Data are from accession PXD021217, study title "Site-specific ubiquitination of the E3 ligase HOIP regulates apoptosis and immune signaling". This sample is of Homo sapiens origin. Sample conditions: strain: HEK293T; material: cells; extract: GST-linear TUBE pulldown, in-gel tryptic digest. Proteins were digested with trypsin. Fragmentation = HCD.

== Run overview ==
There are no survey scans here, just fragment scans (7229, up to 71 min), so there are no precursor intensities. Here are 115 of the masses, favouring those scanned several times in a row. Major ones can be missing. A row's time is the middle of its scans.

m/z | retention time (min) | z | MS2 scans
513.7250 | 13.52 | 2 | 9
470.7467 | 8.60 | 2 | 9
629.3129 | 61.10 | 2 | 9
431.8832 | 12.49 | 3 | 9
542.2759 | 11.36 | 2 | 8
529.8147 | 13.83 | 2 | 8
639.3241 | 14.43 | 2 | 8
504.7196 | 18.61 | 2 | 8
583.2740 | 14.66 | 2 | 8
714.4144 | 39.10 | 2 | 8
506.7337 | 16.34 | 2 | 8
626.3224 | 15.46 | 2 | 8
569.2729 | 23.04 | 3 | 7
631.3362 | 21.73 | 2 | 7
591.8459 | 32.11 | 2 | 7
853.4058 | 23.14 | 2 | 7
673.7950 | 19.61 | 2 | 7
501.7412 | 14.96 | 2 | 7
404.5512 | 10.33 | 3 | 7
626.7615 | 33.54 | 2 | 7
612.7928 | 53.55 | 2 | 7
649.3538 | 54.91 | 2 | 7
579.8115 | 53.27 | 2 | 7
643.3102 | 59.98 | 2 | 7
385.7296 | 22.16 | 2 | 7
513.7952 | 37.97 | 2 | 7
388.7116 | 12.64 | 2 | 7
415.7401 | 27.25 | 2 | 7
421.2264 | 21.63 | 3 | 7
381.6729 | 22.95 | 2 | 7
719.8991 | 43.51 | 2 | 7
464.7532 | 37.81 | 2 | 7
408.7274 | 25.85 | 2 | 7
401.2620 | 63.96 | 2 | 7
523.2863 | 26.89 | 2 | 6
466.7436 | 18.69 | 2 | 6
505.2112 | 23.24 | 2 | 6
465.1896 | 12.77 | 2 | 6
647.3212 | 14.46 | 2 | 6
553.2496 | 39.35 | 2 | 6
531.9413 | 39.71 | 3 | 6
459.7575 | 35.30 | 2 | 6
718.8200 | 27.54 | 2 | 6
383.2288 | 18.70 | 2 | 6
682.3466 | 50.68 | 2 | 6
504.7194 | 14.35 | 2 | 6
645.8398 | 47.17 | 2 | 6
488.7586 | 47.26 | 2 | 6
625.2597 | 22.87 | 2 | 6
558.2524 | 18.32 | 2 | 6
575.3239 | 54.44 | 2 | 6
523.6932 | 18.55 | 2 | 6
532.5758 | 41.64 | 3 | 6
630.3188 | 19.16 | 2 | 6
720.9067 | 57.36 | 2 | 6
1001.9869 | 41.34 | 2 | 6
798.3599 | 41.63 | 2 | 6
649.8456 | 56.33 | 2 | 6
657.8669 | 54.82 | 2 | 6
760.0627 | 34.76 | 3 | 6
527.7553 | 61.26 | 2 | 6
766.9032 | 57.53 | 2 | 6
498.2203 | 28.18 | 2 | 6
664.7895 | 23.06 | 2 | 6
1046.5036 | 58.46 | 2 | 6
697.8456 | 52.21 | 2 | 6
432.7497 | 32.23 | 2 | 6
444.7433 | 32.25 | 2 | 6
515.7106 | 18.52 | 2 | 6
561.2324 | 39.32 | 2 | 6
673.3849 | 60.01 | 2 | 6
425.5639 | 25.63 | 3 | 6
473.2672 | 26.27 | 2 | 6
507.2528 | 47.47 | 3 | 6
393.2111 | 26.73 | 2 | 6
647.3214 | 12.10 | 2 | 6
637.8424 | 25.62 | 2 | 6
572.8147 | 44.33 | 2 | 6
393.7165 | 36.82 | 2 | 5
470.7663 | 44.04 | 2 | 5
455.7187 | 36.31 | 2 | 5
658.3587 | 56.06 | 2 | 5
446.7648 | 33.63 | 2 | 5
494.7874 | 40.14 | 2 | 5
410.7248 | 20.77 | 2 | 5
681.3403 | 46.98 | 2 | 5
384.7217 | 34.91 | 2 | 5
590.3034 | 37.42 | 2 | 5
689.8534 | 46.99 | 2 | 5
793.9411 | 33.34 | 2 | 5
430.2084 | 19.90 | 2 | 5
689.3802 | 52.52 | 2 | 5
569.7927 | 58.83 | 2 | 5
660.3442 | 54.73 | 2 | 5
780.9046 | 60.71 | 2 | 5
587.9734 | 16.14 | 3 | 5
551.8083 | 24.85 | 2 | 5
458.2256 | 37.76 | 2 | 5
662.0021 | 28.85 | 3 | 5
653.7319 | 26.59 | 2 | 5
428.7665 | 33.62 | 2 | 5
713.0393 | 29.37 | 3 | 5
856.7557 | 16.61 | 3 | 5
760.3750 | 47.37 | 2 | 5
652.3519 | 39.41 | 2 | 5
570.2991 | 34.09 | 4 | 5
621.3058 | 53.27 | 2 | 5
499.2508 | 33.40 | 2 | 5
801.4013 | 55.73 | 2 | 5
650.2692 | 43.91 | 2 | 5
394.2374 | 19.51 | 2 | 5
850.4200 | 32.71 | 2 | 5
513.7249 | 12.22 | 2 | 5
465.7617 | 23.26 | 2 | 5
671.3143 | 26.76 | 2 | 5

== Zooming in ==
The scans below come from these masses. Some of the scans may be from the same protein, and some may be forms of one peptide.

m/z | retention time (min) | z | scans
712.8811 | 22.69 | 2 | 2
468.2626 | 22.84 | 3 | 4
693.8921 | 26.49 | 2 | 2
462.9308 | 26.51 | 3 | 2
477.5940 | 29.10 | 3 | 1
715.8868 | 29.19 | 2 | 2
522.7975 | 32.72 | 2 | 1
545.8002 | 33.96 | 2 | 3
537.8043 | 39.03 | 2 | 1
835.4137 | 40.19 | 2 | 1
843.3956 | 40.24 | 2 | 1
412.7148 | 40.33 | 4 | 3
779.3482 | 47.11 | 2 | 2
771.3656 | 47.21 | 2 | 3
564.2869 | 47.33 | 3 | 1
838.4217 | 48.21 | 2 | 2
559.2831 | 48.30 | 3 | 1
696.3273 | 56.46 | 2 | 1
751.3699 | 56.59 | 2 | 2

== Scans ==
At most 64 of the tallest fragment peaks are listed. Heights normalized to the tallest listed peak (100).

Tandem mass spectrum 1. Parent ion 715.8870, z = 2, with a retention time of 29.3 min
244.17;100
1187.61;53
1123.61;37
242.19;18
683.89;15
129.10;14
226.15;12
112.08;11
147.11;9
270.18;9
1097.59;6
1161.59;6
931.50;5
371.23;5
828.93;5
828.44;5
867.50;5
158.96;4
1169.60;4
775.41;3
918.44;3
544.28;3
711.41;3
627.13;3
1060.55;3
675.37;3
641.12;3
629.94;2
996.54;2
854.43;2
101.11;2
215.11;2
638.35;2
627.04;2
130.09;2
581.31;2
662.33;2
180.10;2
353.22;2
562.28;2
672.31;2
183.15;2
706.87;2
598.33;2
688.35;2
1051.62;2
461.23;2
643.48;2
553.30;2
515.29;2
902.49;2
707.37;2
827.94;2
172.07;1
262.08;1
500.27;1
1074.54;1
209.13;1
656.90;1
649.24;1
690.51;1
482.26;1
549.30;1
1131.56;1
Fragment assignments: -
Top hit: no peptide assigned

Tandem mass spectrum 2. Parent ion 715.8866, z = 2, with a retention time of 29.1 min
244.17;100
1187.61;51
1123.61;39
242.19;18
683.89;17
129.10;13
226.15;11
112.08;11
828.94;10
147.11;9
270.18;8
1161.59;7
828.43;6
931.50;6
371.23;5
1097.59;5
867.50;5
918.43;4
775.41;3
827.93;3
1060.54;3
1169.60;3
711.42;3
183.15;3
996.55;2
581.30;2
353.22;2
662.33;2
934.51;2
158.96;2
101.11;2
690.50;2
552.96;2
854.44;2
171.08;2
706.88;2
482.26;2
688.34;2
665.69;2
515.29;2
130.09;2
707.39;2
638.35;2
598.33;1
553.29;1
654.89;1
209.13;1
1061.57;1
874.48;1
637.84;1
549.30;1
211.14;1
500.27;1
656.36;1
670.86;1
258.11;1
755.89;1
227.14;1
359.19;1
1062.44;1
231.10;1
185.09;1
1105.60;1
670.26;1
Fragment assignments: 147.11: y1 | 244.17: y2 | 359.19: y3 | 515.29: y4 | 662.33: y5 | 775.41: y6 | 874.48: y7 | 931.50: y8 | 1060.54: y9 | 1161.59: y10 | 581.30: y10^2 | 637.84: y11^2 | 270.18: b2 | 371.23: b3 | 500.27: b4 | 656.36: b6 | 1187.61: b10 | 130.09: y1-NH3 | 226.15: y2-H2O | 227.14: y2-NH3 | 598.33: y5-CH4SO | 711.42: y6-CH4SO | 867.50: y8-CH4SO | 996.55: y9-CH4SO | 1097.59: y10-CH4SO | 549.30: y10-CH4SO^2 | 353.22: b3-H2O | 482.26: b4-H2O | 638.35: b6-H2O | 1123.61: b10-CH4SO | 1169.60: b10-H2O | 129.10: a1 | 242.19: a2 | 683.89: precursor-CH4SO^2 | 706.88: precursor-H2O^2 | 231.10: int TE | 101.11: imm K
Top hit: K(+27.99)LTEGVLM(+15.99)RDPK
Chance of being right: 0.75
Not ruled out: (+27.99)-KLTEGVLM(+15.99)RDPK (0.10)
The fragments leave the site open.
Source protein: E3 ubiquitin-protein ligase RNF31 (RNF31, Q96EP0)

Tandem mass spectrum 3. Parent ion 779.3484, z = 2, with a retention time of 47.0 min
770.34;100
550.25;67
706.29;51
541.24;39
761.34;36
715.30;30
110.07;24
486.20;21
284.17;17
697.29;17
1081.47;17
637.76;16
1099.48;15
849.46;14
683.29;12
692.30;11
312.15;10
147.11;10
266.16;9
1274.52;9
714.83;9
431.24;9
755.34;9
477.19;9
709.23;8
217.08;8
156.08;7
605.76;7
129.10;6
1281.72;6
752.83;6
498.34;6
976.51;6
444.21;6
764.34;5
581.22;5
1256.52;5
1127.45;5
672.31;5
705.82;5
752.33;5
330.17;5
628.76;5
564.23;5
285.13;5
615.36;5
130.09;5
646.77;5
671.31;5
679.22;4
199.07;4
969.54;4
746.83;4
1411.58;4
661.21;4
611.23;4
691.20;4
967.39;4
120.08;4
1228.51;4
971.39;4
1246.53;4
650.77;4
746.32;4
Fragment assignments: 147.11: y1 | 284.17: y2 | 431.24: y3 | 615.36: y5 | 849.46: y7 | 1099.48: y9 | 550.25: y9^2 | 671.31: y11^2 | 714.83: y12^2 | 217.08: b2 | 330.17: b3 | 709.23: b6 | 1127.45: b10 | 1274.52: b11 | 1411.58: b12 | 706.29: b12^2 | 129.10: y1-H2O | 130.09: y1-NH3 | 266.16: y2-H2O | 1081.47: y9-H2O | 541.24: y9-H2O^2 | 605.76: y10-H2O^2 | 705.82: y12-H2O^2 | 199.07: b2-H2O | 312.15: b3-H2O | 1256.52: b11-H2O | 697.29: b12-H2O^2 | 1246.53: a11 | 770.34: precursor-H2O^2 | 285.13: int FH | 110.07: imm H | 120.08: imm F
Top hit: ESLEPDAYALFHK, carrying a calcium ion in place of two protons (+37.947 Da) at an undetermined site
Chance of being right: 0.90
Source protein: E3 ubiquitin-protein ligase RNF31 (RNF31, Q96EP0)

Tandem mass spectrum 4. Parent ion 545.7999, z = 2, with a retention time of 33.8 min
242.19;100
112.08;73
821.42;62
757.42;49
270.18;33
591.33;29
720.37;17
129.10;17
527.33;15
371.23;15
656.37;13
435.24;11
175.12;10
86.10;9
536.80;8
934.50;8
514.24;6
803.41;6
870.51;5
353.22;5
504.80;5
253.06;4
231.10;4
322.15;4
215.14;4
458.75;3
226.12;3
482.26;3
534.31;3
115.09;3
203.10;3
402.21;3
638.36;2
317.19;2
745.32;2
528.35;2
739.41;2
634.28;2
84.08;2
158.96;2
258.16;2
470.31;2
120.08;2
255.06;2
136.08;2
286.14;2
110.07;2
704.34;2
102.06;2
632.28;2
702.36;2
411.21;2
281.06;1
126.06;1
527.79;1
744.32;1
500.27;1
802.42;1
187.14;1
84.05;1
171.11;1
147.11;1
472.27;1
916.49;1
Fragment assignments: 175.12: y1 | 322.15: y2 | 435.24: y3 | 534.31: y4 | 591.33: y5 | 720.37: y6 | 821.42: y7 | 411.21: y7^2 | 934.50: y8 | 270.18: b2 | 371.23: b3 | 500.27: b4 | 258.16: y2-CH4SO | 470.31: y4-CH4SO | 527.33: y5-CH4SO | 656.37: y6-CH4SO | 702.36: y6-H2O | 757.42: y7-CH4SO | 803.41: y7-H2O | 402.21: y7-H2O^2 | 870.51: y8-CH4SO | 353.22: b3-H2O | 482.26: b4-H2O | 129.10: a1 | 242.19: a2 | 472.27: a4 | 536.80: precursor-H2O^2 | 187.14: int LT-CO | 203.10: int TE-CO | 215.14: int LT | 231.10: int TE | 286.14: int EGV | 84.05: imm E-H2O | 86.10: imm L/I | 102.06: imm E
Top hit: K(+27.99)LTEGVLM(+15.99)R
Chance of being right: 0.90
Source protein: E3 ubiquitin-protein ligase RNF31 (RNF31, Q96EP0)

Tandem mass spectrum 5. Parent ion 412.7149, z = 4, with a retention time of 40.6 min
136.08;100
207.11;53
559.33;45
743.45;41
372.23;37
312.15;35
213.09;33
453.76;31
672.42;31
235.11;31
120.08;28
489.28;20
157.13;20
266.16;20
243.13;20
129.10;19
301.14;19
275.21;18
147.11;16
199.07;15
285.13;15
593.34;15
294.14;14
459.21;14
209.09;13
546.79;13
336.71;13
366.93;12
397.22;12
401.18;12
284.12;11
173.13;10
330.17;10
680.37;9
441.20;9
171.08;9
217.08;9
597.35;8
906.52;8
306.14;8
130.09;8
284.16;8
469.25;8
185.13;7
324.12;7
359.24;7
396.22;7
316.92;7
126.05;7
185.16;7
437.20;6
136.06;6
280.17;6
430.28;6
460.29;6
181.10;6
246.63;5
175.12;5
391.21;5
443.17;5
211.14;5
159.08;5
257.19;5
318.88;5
Against scan 3, this peptide measures about 90.15 Da heavier. The peaks in common include scan 3's b2, b3 and y1.
Fragment assignments: 147.11: y1 | 275.21: y2 | 559.33: y4 | 280.17: y4^2 | 672.42: y5 | 336.71: y5^2 | 743.45: y6 | 372.23: y6^2 | 906.52: y7 | 453.76: y7^2 | 489.28: y8^2 | 546.79: y9^2 | 397.22: y10^3 | 217.08: b2 | 330.17: b3 | 459.21: b4 | 129.10: y1-H2O | 130.09: y1-NH3 | 257.19: y2-H2O | 199.07: b2-H2O | 312.15: b3-H2O | 441.20: b4-H2O | 157.13: int AL-CO | 185.13: int AL | 207.11: int AY-CO | 213.09: int PD | 235.11: int AY | 243.13: int LE | 284.12: int PDA | 285.13: int FH | 306.14: int AYA | 469.25: int ALFH | 120.08: imm F | 136.08: imm Y
Top hit: ESLEPDAYALFHKK
Chance of being right: 0.99
Source protein: E3 ubiquitin-protein ligase RNF31 (RNF31, Q96EP0)

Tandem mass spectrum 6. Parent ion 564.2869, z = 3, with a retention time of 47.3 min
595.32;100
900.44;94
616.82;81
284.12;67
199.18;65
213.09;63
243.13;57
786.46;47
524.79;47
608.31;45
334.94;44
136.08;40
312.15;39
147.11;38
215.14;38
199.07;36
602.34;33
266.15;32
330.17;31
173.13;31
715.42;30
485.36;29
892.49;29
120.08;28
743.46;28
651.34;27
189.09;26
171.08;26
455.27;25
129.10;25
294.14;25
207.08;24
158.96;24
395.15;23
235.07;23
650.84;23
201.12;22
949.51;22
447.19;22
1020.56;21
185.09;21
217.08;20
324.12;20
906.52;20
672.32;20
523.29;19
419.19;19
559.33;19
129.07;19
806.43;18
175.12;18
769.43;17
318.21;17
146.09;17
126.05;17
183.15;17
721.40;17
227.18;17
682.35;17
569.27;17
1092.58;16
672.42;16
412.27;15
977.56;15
Relative to scan 5, this peptide measures about 43.01 Da heavier. Shared peaks include that scan's b2, b3 and y1. Moved by the same mass: that scan's y2 to 318.21, y4 to 602.34, y5 to 715.42, y6 to 786.46, y7 to 949.51.
Fragment assignments: 147.11: y1 | 318.21: y2 | 455.27: y3 | 602.34: y4 | 715.42: y5 | 786.46: y6 | 949.51: y7 | 1020.56: y8 | 616.82: y10^2 | 217.08: b2 | 330.17: b3 | 129.10: y1-H2O | 769.43: y6-NH3 | 608.31: y10-NH3^2 | 199.07: b2-H2O | 312.15: b3-H2O | 189.09: a2 | 284.12: int PDA | 447.19: int PDAY | 120.08: imm F | 136.08: imm Y
Top hit: ESLEPDAYALFHK(+43.01)K
Chance of being right: 0.90
Source protein: E3 ubiquitin-protein ligase RNF31 (RNF31, Q96EP0)

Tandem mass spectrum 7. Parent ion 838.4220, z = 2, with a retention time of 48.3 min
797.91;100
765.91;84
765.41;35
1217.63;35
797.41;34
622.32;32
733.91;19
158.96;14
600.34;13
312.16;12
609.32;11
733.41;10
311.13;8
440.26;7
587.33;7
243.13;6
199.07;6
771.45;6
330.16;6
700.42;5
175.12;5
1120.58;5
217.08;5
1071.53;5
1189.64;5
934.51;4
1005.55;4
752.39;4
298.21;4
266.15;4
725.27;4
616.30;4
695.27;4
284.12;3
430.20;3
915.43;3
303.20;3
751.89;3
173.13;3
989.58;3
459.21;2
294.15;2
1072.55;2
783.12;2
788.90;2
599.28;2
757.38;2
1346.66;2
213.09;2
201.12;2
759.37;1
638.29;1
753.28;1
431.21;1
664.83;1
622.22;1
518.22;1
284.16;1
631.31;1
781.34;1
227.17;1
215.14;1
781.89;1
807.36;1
Relative to scan 5, this peptide measures about 28.00 Da heavier. The peaks in common include scan 5's b2, b3 and b4. Shifted by that mass: scan 5's y2 to 303.20, y4 to 587.33, y5 to 700.42, y6 to 771.45, y7 to 934.51.
Fragment assignments: 303.20: y2 | 440.26: y3 | 587.33: y4 | 700.42: y5 | 771.45: y6 | 934.51: y7 | 1005.55: y8 | 1120.58: y9 | 1217.63: y10 | 609.32: y10^2 | 1346.66: y11 | 217.08: b2 | 330.16: b3 | 459.21: b4 | 664.83: y11-H2O^2 | 199.07: b2-H2O | 312.16: b3-H2O | 431.21: a4 | 284.12: int PDA | 518.22: int PDAYA
Top hit: ESLEPDAYALFHK(+27.99)K
Chance of being right: 0.75
Not ruled out: ESLEPDAYALFHKK(+27.99) (0.15)
The fragments leave the site open.
Source protein: E3 ubiquitin-protein ligase RNF31 (RNF31, Q96EP0)

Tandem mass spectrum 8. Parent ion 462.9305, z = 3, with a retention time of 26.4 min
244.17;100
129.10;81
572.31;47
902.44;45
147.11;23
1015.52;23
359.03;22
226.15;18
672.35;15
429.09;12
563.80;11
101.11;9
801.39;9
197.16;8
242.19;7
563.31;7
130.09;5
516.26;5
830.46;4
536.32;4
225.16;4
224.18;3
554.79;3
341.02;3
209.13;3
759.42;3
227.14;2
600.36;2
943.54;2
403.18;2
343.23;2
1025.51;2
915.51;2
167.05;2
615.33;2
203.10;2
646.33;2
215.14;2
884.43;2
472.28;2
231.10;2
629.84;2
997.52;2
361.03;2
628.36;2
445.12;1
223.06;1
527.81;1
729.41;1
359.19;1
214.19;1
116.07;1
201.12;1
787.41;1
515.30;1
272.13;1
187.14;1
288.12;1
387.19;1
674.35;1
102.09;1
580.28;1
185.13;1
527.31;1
Fragment assignments: 147.11: y1 | 244.17: y2 | 359.19: y3 | 515.30: y4 | 646.33: y5 | 759.42: y6 | 915.51: y8 | 629.84: y11^2 | 242.19: b2 | 343.23: b3 | 472.28: b4 | 628.36: b6 | 572.31: b10^2 | 129.10: y1-H2O | 130.09: y1-NH3 | 226.15: y2-H2O | 227.14: y2-NH3 | 224.18: b2-H2O | 225.16: b2-NH3 | 563.31: b10-H2O^2 | 563.80: b10-NH3^2 | 101.11: a1 | 214.19: a2 | 187.14: int LT-CO | 203.10: int TE-CO | 215.14: int LT | 231.10: int TE | 272.13: int RD | 288.12: int TEG | 387.19: int TEGV | 403.18: int MRD | 516.26: int LMRD
Top hit: KLTEGVLMRDPK
Chance of being right: 0.99
Source protein: E3 ubiquitin-protein ligase RNF31 (RNF31, Q96EP0)

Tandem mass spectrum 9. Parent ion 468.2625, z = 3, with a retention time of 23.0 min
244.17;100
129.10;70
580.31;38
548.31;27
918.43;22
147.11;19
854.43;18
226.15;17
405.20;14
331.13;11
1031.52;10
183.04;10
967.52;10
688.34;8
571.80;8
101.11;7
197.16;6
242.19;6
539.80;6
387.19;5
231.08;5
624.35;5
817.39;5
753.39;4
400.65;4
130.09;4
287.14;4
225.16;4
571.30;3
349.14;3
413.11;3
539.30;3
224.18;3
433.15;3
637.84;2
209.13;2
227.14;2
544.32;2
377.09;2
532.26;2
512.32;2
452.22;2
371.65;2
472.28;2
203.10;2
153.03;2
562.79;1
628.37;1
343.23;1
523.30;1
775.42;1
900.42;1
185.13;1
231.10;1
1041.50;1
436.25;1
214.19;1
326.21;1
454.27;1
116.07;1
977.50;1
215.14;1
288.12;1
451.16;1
Relative to scan 8, the neutral mass is about 16.00 Da heavier. The peaks in common include scan 8's b2, b3, b4, b6, y1 and y2. Shifted by that mass, divided by the ion's charge: scan 8's b10^2 to 580.31, y6 to 775.42, y11^2 to 637.84.
Fragment assignments: 147.11: y1 | 244.17: y2 | 775.42: y6 | 637.84: y11^2 | 242.19: b2 | 343.23: b3 | 472.28: b4 | 628.37: b6 | 580.31: b10^2 | 129.10: y1-H2O | 130.09: y1-NH3 | 226.15: y2-H2O | 227.14: y2-NH3 | 224.18: b2-H2O | 225.16: b2-NH3 | 326.21: b3-NH3 | 454.27: b4-H2O | 571.30: b10-H2O^2 | 571.80: b10-NH3^2 | 101.11: a1 | 214.19: a2 | 203.10: int TE-CO | 215.14: int LT | 231.10: int TE | 288.12: int TEG | 532.26: int LM(+15.99)RD
Top hit: KLTEGVLM(+15.99)RDPK
Chance of being right: 0.99
Source protein: E3 ubiquitin-protein ligase RNF31 (RNF31, Q96EP0)

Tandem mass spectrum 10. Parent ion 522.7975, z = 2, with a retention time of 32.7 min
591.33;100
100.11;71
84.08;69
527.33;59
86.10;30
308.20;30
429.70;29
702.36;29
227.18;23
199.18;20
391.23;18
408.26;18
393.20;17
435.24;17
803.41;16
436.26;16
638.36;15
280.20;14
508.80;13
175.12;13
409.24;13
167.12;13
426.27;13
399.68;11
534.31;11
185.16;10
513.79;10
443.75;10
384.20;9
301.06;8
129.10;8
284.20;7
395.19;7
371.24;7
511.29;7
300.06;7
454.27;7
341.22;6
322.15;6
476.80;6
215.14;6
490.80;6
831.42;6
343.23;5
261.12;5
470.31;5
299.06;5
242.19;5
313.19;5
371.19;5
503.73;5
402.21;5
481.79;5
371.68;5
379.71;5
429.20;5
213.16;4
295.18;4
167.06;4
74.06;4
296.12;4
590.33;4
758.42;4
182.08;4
Compared with scan 4, the neutral mass is about 46.00 Da lighter. Recurring here: that scan's y1, y2, y3, y4 and y5. Moved by the same mass: scan 4's b4 to 454.27.
Fragment assignments: 175.12: y1 | 322.15: y2 | 435.24: y3 | 534.31: y4 | 591.33: y5 | 702.36: y6 | 803.41: y7 | 402.21: y7^2 | 242.19: b2 | 343.23: b3 | 454.27: b4 | 511.29: b5 | 371.24: y3-CH4SO | 470.31: y4-CH4SO | 527.33: y5-CH4SO | 638.36: y6-CH4SO | 393.20: y7-H2O^2 | 436.26: b4-H2O | 426.27: a4 | 490.80: precursor-CH4SO^2 | 513.79: precursor-H2O^2 | 74.06: imm T | 84.08: imm K-NH3 | 86.10: imm L/I
Top hit: KLTE(-18.01)GVLM(+15.99)R
Chance of being right: 0.90
Source protein: E3 ubiquitin-protein ligase RNF31 (RNF31, Q96EP0)

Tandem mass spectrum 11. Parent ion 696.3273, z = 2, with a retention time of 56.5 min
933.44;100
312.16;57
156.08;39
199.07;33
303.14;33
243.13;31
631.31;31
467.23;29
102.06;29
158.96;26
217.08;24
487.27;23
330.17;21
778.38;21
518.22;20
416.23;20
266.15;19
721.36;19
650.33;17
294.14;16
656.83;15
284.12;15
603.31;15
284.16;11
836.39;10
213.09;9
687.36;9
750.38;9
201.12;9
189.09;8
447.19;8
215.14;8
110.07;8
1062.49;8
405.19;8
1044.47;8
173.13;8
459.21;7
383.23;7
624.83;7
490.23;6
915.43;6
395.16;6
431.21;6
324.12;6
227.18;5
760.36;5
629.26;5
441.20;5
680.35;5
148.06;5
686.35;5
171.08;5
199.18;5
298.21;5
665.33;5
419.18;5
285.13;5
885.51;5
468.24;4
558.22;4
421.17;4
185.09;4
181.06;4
Relative to scan 5, the neutral mass is about 256.19 Da lighter. Recurring here: scan 5's b2, b3 and b4. Moved by the same mass: that scan's y4 to 303.14 (y2 here), y5 to 416.23 (y3 here), y6 to 487.27 (y4 here), y7 to 650.33 (y5 here).
Fragment assignments: 156.08: y1 | 303.14: y2 | 416.23: y3 | 487.27: y4 | 650.33: y5 | 721.36: y6 | 836.39: y7 | 933.44: y8 | 467.23: y8^2 | 1062.49: y9 | 217.08: b2 | 330.17: b3 | 459.21: b4 | 285.13: y2-H2O | 915.43: y8-H2O | 1044.47: y9-H2O | 199.07: b2-H2O | 312.16: b3-H2O | 441.20: b4-H2O | 102.06: a1 | 189.09: a2 | 431.21: a4 | 173.13: int SL-CO | 185.09: int PD-CO | 201.12: int SL | 213.09: int PD | 215.14: int LE-CO | 243.13: int LE | 284.12: int PDA | 421.17: int DAYA | 447.19: int PDAY | 518.22: int PDAYA | 631.31: int PDAYAL | 110.07: imm H
Top hit: ESLEPDAYALFH
Chance of being right: 0.99
Source protein: E3 ubiquitin-protein ligase RNF31 (RNF31, Q96EP0)

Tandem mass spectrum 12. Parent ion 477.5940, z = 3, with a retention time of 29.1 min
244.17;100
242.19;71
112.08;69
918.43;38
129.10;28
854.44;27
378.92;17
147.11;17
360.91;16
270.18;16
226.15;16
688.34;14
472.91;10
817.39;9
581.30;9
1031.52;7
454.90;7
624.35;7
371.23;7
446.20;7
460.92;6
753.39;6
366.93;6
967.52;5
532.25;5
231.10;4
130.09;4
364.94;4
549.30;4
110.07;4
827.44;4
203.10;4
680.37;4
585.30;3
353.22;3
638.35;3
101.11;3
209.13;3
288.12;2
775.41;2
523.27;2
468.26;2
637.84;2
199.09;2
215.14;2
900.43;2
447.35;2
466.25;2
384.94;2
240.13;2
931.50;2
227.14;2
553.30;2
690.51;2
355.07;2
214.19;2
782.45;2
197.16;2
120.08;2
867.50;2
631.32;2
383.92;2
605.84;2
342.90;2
Compared with scan 9, this peptide measures about 27.99 Da heavier. The peaks in common include scan 9's y1, y2, y6 and y11^2. Moved by the same mass: that scan's b2 to 270.18, b3 to 371.23.
Fragment assignments: 147.11: y1 | 244.17: y2 | 775.41: y6 | 931.50: y8 | 466.25: y8^2 | 581.30: y10^2 | 637.84: y11^2 | 270.18: b2 | 371.23: b3 | 130.09: y1-NH3 | 226.15: y2-H2O | 227.14: y2-NH3 | 867.50: y8-CH4SO | 549.30: y10-CH4SO^2 | 605.84: y11-CH4SO^2 | 353.22: b3-H2O | 638.35: b6-H2O | 585.30: b10-H2O^2 | 129.10: a1 | 242.19: a2 | 203.10: int TE-CO | 215.14: int LT | 231.10: int TE | 288.12: int TEG | 532.25: int LM(+15.99)RD | 101.11: imm K
Top hit: K(+27.99)LTEGVLM(+15.99)RDPK
Chance of being right: 0.90
Source protein: E3 ubiquitin-protein ligase RNF31 (RNF31, Q96EP0)

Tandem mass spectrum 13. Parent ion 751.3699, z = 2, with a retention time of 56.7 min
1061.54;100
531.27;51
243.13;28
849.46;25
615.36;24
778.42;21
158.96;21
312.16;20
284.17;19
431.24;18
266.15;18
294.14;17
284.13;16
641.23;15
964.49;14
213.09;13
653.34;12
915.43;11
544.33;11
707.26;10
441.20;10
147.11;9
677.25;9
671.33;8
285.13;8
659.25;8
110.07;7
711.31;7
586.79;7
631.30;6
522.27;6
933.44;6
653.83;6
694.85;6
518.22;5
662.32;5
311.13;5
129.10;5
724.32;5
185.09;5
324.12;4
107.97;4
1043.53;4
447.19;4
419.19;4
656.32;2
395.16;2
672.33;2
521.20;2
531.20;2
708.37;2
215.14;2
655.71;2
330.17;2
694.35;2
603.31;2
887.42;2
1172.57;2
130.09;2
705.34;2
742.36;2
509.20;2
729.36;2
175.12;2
Relative to scan 3, this peptide measures about 55.96 Da lighter. The peaks in common include scan 3's b3, y1, y2, y3, y5 and y7.
Fragment assignments: 147.11: y1 | 284.17: y2 | 431.24: y3 | 544.33: y4 | 615.36: y5 | 778.42: y6 | 849.46: y7 | 964.49: y8 | 1061.54: y9 | 531.27: y9^2 | 1172.57: y10 | 586.79: y10^2 | 330.17: b3 | 441.20: b4 | 724.32: b7 | 129.10: y1-H2O | 130.09: y1-NH3 | 1043.53: y9-H2O | 522.27: y9-H2O^2 | 312.16: b3-H2O | 742.36: precursor-H2O^2 | 185.09: int PD-CO | 213.09: int PD | 284.13: int PDA | 285.13: int FH | 324.12: int E(-18.01)PD | 395.16: int E(-18.01)PDA | 447.19: int PDAY | 518.22: int PDAYA | 631.30: int PDAYAL | 110.07: imm H
Top hit: ESLE(-18.01)PDAYALFHK
Chance of being right: 0.65
Not ruled out: ES(-18.01)LEPDAYALFHK (0.15); E(-18.01)SLEPDAYALFHK (0.10)
The fragments leave the site open.
Source protein: E3 ubiquitin-protein ligase RNF31 (RNF31, Q96EP0)

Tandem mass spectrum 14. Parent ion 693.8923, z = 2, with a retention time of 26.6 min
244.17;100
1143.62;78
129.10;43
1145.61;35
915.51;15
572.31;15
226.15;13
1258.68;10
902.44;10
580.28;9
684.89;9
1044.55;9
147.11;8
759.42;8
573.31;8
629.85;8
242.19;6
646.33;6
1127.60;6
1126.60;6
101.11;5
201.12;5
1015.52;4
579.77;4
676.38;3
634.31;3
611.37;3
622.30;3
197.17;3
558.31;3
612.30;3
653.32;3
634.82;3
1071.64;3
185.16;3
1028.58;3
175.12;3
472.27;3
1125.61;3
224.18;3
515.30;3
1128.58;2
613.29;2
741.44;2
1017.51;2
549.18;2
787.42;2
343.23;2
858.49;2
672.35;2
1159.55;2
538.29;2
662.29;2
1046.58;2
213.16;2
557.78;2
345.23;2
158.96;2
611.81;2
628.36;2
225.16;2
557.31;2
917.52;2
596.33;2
The same neutral mass as scan 8, at another charge and at about the same time. The peaks in common include scan 8's b10^2, y1, y2, y4, y5, y6, y8 and y11^2.
Fragment assignments: 147.11: y1 | 244.17: y2 | 515.30: y4 | 646.33: y5 | 759.42: y6 | 858.49: y7 | 915.51: y8 | 1044.55: y9 | 1145.61: y10 | 573.31: y10^2 | 1258.68: y11 | 629.85: y11^2 | 242.19: b2 | 343.23: b3 | 472.27: b4 | 628.36: b6 | 741.44: b7 | 1028.58: b9 | 1143.62: b10 | 572.31: b10^2 | 129.10: y1-H2O | 226.15: y2-H2O | 1127.60: y10-H2O | 1128.58: y10-NH3 | 224.18: b2-H2O | 225.16: b2-NH3 | 1125.61: b10-H2O | 1126.60: b10-NH3 | 101.11: a1 | 684.89: precursor-H2O^2 | 185.16: int VL-CO | 213.16: int VL
Top hit: KLTEGVLMRDPK
Chance of being right: 0.99
Source protein: E3 ubiquitin-protein ligase RNF31 (RNF31, Q96EP0)

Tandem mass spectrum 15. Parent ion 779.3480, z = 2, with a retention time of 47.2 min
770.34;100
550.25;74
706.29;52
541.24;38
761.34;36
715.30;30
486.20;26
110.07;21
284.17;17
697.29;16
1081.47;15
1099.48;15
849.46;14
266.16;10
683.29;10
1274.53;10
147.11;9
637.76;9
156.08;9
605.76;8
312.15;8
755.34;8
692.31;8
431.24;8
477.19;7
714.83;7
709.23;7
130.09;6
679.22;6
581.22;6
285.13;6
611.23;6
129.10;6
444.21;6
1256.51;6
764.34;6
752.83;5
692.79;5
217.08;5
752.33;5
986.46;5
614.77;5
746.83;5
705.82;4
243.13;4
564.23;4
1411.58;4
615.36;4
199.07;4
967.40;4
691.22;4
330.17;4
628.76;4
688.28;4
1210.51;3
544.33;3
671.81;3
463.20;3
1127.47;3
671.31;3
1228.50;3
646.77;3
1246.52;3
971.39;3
Same precursor as scan 3 and at about the same time. Recurring here: that scan's y2, y3, y5, y7, y9, y9^2, y11^2 and y12^2.
Fragment assignments: 147.11: y1 | 284.17: y2 | 431.24: y3 | 544.33: y4 | 615.36: y5 | 849.46: y7 | 1099.48: y9 | 550.25: y9^2 | 614.77: y10^2 | 671.31: y11^2 | 714.83: y12^2 | 217.08: b2 | 330.17: b3 | 709.23: b6 | 1274.53: b11 | 1411.58: b12 | 706.29: b12^2 | 129.10: y1-H2O | 130.09: y1-NH3 | 266.16: y2-H2O | 1081.47: y9-H2O | 541.24: y9-H2O^2 | 1210.51: y10-H2O | 605.76: y10-H2O^2 | 705.82: y12-H2O^2 | 199.07: b2-H2O | 312.15: b3-H2O | 691.22: b6-H2O | 1256.51: b11-H2O | 697.29: b12-H2O^2 | 1246.52: a11 | 770.34: precursor-H2O^2 | 243.13: int LE | 285.13: int FH | 110.07: imm H | 671.81: y11^2 M+1
Top hit: ESLEPDAYALFHK, carrying a calcium ion in place of two protons (+37.947 Da) at an undetermined site
Chance of being right: 0.90
Source protein: E3 ubiquitin-protein ligase RNF31 (RNF31, Q96EP0)

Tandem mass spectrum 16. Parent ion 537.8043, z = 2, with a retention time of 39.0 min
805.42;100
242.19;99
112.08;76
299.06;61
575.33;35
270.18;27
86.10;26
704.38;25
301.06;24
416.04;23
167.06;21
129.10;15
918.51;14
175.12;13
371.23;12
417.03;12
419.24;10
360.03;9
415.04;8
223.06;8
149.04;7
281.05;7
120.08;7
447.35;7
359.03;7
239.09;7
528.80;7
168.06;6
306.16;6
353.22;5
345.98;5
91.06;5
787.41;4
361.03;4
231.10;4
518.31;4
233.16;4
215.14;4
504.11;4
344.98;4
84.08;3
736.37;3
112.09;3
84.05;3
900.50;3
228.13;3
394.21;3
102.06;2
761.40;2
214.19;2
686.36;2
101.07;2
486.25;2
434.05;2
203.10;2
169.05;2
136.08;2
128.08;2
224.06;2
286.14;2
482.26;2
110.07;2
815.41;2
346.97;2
Compared with scan 4, this peptide measures about 15.99 Da lighter. Shared peaks include scan 4's b2, b3 and y1. Shifted by that mass: that scan's y2 to 306.16, y3 to 419.24, y4 to 518.31, y5 to 575.33, y6 to 704.38.
Fragment assignments: 175.12: y1 | 306.16: y2 | 419.24: y3 | 518.31: y4 | 575.33: y5 | 704.38: y6 | 805.42: y7 | 918.51: y8 | 270.18: b2 | 371.23: b3 | 686.36: y6-H2O | 787.41: y7-H2O | 394.21: y7-H2O^2 | 900.50: y8-H2O | 353.22: b3-H2O | 482.26: b4-H2O | 129.10: a1 | 242.19: a2 | 528.80: precursor-H2O^2 | 203.10: int TE-CO | 215.14: int LT | 231.10: int TE | 286.14: int EGV | 84.05: imm E-H2O | 86.10: imm L/I | 102.06: imm E | 112.09: imm R-NH3
Top hit: K(+27.99)LTEGVLMR
Chance of being right: 0.90
Source protein: E3 ubiquitin-protein ligase RNF31 (RNF31, Q96EP0)

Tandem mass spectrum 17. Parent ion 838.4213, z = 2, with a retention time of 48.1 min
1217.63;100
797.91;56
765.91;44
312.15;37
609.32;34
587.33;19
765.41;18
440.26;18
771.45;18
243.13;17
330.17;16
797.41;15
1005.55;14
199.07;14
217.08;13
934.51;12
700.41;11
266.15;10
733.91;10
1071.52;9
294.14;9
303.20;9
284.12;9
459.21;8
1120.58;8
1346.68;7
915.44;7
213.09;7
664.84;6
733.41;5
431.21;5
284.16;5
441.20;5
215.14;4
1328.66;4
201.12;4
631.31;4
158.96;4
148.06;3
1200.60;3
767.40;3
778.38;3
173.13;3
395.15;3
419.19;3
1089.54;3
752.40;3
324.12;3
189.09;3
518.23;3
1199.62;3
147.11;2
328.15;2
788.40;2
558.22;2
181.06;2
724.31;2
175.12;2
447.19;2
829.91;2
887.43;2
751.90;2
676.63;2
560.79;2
Compared with scan 5, this peptide measures about 28.00 Da heavier. Recurring here: that scan's b2, b3, b4 and y1. Moved by the same mass: that scan's y2 to 303.20, y4 to 587.33, y5 to 700.41, y6 to 771.45, y7 to 934.51.
Fragment assignments: 147.11: y1 | 303.20: y2 | 440.26: y3 | 587.33: y4 | 700.41: y5 | 771.45: y6 | 934.51: y7 | 1005.55: y8 | 1120.58: y9 | 560.79: y9^2 | 1217.63: y10 | 609.32: y10^2 | 1346.68: y11 | 217.08: b2 | 330.17: b3 | 459.21: b4 | 1199.62: y10-H2O | 1200.60: y10-NH3 | 1328.66: y11-H2O | 664.84: y11-H2O^2 | 199.07: b2-H2O | 312.15: b3-H2O | 441.20: b4-H2O | 724.31: b7-H2O | 189.09: a2 | 431.21: a4 | 173.13: int SL-CO | 201.12: int SL | 213.09: int PD | 215.14: int LE-CO | 243.13: int LE | 284.12: int PDA | 447.19: int PDAY | 518.23: int PDAYA | 631.31: int PDAYAL
Top hit: ESLEPDAYALFHK(+27.99)K
Chance of being right: 0.90
Source protein: E3 ubiquitin-protein ligase RNF31 (RNF31, Q96EP0)

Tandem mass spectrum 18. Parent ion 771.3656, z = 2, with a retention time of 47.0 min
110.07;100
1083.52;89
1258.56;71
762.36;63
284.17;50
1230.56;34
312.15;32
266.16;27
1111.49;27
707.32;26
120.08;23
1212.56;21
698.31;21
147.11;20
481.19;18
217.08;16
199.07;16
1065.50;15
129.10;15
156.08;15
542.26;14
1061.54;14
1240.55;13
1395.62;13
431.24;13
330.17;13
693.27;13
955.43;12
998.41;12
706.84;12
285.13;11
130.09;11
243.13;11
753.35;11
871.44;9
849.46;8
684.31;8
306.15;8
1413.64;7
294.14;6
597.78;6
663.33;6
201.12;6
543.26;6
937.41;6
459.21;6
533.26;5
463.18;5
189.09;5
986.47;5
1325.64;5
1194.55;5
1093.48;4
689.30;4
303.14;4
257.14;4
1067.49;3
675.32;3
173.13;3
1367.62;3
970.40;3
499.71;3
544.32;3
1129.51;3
Against scan 15, the neutral mass is about 15.96 Da lighter. Recurring here: that scan's b2, b3, y1, y2, y3, y4 and y7. Moved by the same mass, divided by the ion's charge: that scan's b6 to 693.27, b11 to 1258.56, b12 to 1395.62, b12^2 to 698.31, y9 to 1083.52.
Fragment assignments: 147.11: y1 | 284.17: y2 | 431.24: y3 | 544.32: y4 | 849.46: y7 | 986.47: y8 | 1083.52: y9 | 542.26: y9^2 | 1212.56: y10 | 1325.64: y11 | 663.33: y11^2 | 706.84: y12^2 | 217.08: b2 | 330.17: b3 | 459.21: b4 | 693.27: b6 | 998.41: b9 | 1111.49: b10 | 1258.56: b11 | 1395.62: b12 | 698.31: b12^2 | 129.10: y1-H2O | 130.09: y1-NH3 | 266.16: y2-H2O | 1065.50: y9-H2O | 533.26: y9-H2O^2 | 1194.55: y10-H2O | 597.78: y10-H2O^2 | 199.07: b2-H2O | 312.15: b3-H2O | 1093.48: b10-H2O | 1240.55: b11-H2O | 689.30: b12-H2O^2 | 189.09: a2 | 1230.56: a11 | 1367.62: a12 | 762.36: precursor-H2O^2 | 173.13: int SL-CO | 201.12: int SL | 243.13: int LE | 257.14: int FH-CO | 285.13: int FH | 110.07: imm H | 120.08: imm F
Top hit: ESLEPDAYALFHK with a sodium ion in place of a proton (+21.982 Da); the site is not settled
Chance of being right: 0.90
Source protein: E3 ubiquitin-protein ligase RNF31 (RNF31, Q96EP0)

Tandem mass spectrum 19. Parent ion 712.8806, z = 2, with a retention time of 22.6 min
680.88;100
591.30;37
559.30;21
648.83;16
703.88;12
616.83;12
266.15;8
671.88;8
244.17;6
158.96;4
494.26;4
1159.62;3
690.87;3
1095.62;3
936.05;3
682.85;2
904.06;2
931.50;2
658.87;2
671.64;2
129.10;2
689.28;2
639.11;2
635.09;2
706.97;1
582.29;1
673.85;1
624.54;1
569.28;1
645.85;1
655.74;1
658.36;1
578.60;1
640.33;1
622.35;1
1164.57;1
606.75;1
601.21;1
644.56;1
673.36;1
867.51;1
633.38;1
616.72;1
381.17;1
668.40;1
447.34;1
Fragment assignments: -
Top hit: not identified

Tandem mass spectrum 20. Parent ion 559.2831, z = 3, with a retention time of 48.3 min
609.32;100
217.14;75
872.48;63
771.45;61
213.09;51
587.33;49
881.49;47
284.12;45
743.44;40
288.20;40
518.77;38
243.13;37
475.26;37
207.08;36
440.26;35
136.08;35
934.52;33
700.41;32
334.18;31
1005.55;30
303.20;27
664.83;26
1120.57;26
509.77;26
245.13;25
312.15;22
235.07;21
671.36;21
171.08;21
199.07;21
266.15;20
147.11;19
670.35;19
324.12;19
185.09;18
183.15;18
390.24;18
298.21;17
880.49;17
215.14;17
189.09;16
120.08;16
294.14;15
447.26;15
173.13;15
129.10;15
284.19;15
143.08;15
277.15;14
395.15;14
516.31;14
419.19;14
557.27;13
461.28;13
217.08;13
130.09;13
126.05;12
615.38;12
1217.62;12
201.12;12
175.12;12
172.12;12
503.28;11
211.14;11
The same neutral mass as scan 17, at another charge and at about the same time. Recurring here: that scan's y4, y5, y6, y7, y8, y9, y10 and y10^2.
Fragment assignments: 147.11: y1 | 303.20: y2 | 440.26: y3 | 587.33: y4 | 700.41: y5 | 771.45: y6 | 934.52: y7 | 1005.55: y8 | 503.28: y8^2 | 1120.57: y9 | 1217.62: y10 | 609.32: y10^2 | 217.08: b2 | 129.10: y1-H2O | 130.09: y1-NH3 | 664.83: y11-H2O^2 | 199.07: b2-H2O | 312.15: b3-H2O | 189.09: a2 | 284.12: int PDA | 120.08: imm F | 136.08: imm Y
Top hit: ESLEPDAYALFHK(+27.99)K
Chance of being right: 0.90
Source protein: E3 ubiquitin-protein ligase RNF31 (RNF31, Q96EP0)

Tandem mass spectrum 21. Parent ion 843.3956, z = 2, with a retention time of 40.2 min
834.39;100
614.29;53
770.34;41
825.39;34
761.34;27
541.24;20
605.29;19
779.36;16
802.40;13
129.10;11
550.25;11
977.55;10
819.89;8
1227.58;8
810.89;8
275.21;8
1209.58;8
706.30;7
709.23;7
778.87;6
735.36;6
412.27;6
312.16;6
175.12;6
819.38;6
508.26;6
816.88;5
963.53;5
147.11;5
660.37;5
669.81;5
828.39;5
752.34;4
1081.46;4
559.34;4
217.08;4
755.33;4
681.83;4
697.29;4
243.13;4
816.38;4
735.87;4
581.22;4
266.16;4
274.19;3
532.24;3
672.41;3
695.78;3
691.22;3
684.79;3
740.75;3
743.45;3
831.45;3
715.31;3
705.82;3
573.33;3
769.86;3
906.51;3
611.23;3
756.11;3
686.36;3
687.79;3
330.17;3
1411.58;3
Compared with scan 5, this peptide measures about 37.95 Da heavier. Recurring here: scan 5's b2, b3, y1, y2, y4, y5, y6 and y7.
Fragment assignments: 147.11: y1 | 275.21: y2 | 412.27: y3 | 559.34: y4 | 672.41: y5 | 743.45: y6 | 906.51: y7 | 977.55: y8 | 1227.58: y10 | 614.29: y10^2 | 735.36: y12^2 | 778.87: y13^2 | 217.08: b2 | 330.17: b3 | 709.23: b6 | 1411.58: b12 | 706.30: b12^2 | 770.34: b13^2 | 129.10: y1-H2O | 1209.58: y10-H2O | 605.29: y10-H2O^2 | 669.81: y11-H2O^2 | 769.86: y13-H2O^2 | 312.16: b3-H2O | 691.22: b6-H2O | 697.29: b12-H2O^2 | 761.34: b13-H2O^2 | 834.39: precursor-H2O^2 | 243.13: int LE | 266.16: int HK
Top hit: ESLEPDAYALFHKK + a calcium ion in place of two protons (+37.947 Da) (site open)
Chance of being right: 0.90
Source protein: E3 ubiquitin-protein ligase RNF31 (RNF31, Q96EP0)

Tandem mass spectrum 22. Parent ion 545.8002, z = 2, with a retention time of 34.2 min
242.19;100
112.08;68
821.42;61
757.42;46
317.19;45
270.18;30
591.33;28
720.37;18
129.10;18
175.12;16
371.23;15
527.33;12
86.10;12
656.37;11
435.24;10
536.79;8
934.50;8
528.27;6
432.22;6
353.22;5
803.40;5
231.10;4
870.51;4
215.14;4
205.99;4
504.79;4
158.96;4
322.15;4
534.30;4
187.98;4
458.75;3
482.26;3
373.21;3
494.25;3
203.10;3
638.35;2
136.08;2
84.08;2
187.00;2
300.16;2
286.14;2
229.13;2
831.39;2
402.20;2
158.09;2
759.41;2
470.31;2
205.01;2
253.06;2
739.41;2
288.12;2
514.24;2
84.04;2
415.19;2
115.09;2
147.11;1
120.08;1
Same precursor as scan 4 and at about the same time. Recurring here: that scan's y1, y2, y3, y4, y5, y6, y7 and y8.
Fragment assignments: 175.12: y1 | 322.15: y2 | 435.24: y3 | 534.30: y4 | 591.33: y5 | 720.37: y6 | 821.42: y7 | 934.50: y8 | 270.18: b2 | 371.23: b3 | 158.09: y1-NH3 | 470.31: y4-CH4SO | 527.33: y5-CH4SO | 656.37: y6-CH4SO | 757.42: y7-CH4SO | 803.40: y7-H2O | 402.20: y7-H2O^2 | 870.51: y8-CH4SO | 353.22: b3-H2O | 482.26: b4-H2O | 638.35: b6-H2O | 129.10: a1 | 242.19: a2 | 536.79: precursor-H2O^2 | 203.10: int TE-CO | 215.14: int LT | 231.10: int TE | 286.14: int EGV | 288.12: int TEG | 84.04: imm E-H2O | 86.10: imm L/I
Top hit: K(+27.99)LTEGVLM(+15.99)R
Chance of being right: 0.90
Source protein: E3 ubiquitin-protein ligase RNF31 (RNF31, Q96EP0)

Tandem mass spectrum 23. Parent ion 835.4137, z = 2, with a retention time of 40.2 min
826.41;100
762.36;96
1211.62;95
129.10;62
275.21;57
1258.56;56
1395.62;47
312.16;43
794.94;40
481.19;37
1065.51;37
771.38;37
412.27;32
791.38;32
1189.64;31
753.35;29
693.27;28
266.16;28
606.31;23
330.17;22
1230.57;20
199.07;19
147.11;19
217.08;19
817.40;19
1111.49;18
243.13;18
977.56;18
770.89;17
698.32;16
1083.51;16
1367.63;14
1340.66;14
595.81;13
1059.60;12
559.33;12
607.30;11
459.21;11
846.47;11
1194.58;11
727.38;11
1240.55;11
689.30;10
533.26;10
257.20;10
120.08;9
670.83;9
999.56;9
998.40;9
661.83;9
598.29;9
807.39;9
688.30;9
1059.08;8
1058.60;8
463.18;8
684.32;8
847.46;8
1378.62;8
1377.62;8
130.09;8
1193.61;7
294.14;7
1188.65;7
Compared with scan 5, this peptide measures about 21.98 Da heavier. Recurring here: scan 5's b2, b3, b4, y1, y2 and y4.
Fragment assignments: 147.11: y1 | 275.21: y2 | 412.27: y3 | 559.33: y4 | 977.56: y8 | 1211.62: y10 | 606.31: y10^2 | 1340.66: y11 | 670.83: y11^2 | 727.38: y12^2 | 770.89: y13^2 | 217.08: b2 | 330.17: b3 | 459.21: b4 | 693.27: b6 | 998.40: b9 | 1111.49: b10 | 1258.56: b11 | 1395.62: b12 | 698.32: b12^2 | 762.36: b13^2 | 129.10: y1-H2O | 130.09: y1-NH3 | 257.20: y2-H2O | 1193.61: y10-H2O | 661.83: y11-H2O^2 | 199.07: b2-H2O | 312.16: b3-H2O | 1240.55: b11-H2O | 1377.62: b12-H2O | 689.30: b12-H2O^2 | 753.35: b13-H2O^2 | 1230.57: a11 | 1367.63: a12 | 826.41: precursor-H2O^2 | 243.13: int LE | 266.16: int HK | 120.08: imm F | 1378.62: b12-H2O M+1
Top hit: ESLEPDAYALFHKK, carrying a sodium ion in place of a proton (+21.982 Da) at an undetermined site
Chance of being right: 0.90
Source protein: E3 ubiquitin-protein ligase RNF31 (RNF31, Q96EP0)

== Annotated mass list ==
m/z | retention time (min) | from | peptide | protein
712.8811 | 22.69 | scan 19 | unknown | -
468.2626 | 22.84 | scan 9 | KLTEGVLM(+15.99)RDPK | RNF31
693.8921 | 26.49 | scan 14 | KLTEGVLMRDPK | RNF31
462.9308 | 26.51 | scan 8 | KLTEGVLMRDPK | RNF31
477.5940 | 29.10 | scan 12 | K(+27.99)LTEGVLM(+15.99)RDPK | RNF31
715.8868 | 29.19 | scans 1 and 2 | K(+27.99)LTEGVLM(+15.99)RDPK (site uncertain) | RNF31
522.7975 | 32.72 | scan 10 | KLTE(-18.01)GVLM(+15.99)R | RNF31
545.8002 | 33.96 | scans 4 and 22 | K(+27.99)LTEGVLM(+15.99)R | RNF31
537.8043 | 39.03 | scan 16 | K(+27.99)LTEGVLMR | RNF31
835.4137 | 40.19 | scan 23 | ESLEPDAYALFHKK plus a sodium ion in place of a proton (+21.982 Da), site not determined | RNF31
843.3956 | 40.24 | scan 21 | ESLEPDAYALFHKK plus a calcium ion in place of two protons (+37.947 Da), site not determined | RNF31
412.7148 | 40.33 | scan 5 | ESLEPDAYALFHKK | RNF31
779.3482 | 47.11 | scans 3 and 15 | ESLEPDAYALFHK + a calcium ion in place of two protons (+37.947 Da) (site open) | RNF31
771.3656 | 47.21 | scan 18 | ESLEPDAYALFHK, carrying a sodium ion in place of a proton (+21.982 Da) at an undetermined site | RNF31
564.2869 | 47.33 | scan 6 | ESLEPDAYALFHK(+43.01)K | RNF31
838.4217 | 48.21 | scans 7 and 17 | ESLEPDAYALFHK(+27.99)K | RNF31
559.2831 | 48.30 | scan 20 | ESLEPDAYALFHK(+27.99)K | RNF31
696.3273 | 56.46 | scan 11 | ESLEPDAYALFH | RNF31
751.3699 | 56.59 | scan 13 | ESLE(-18.01)PDAYALFHK (site uncertain) | RNF31

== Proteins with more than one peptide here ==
- Scans 2, 3, 4, 5, 6, 7, 8, 9, 10, 11, 12, 13, 14, 15, 16, 17, 18, 20, 21, 22 and 23: 5 peptides of E3 ubiquitin-protein ligase RNF31 (RNF31, Q96EP0). These scans cover residues 771-795 of its 1072 residues.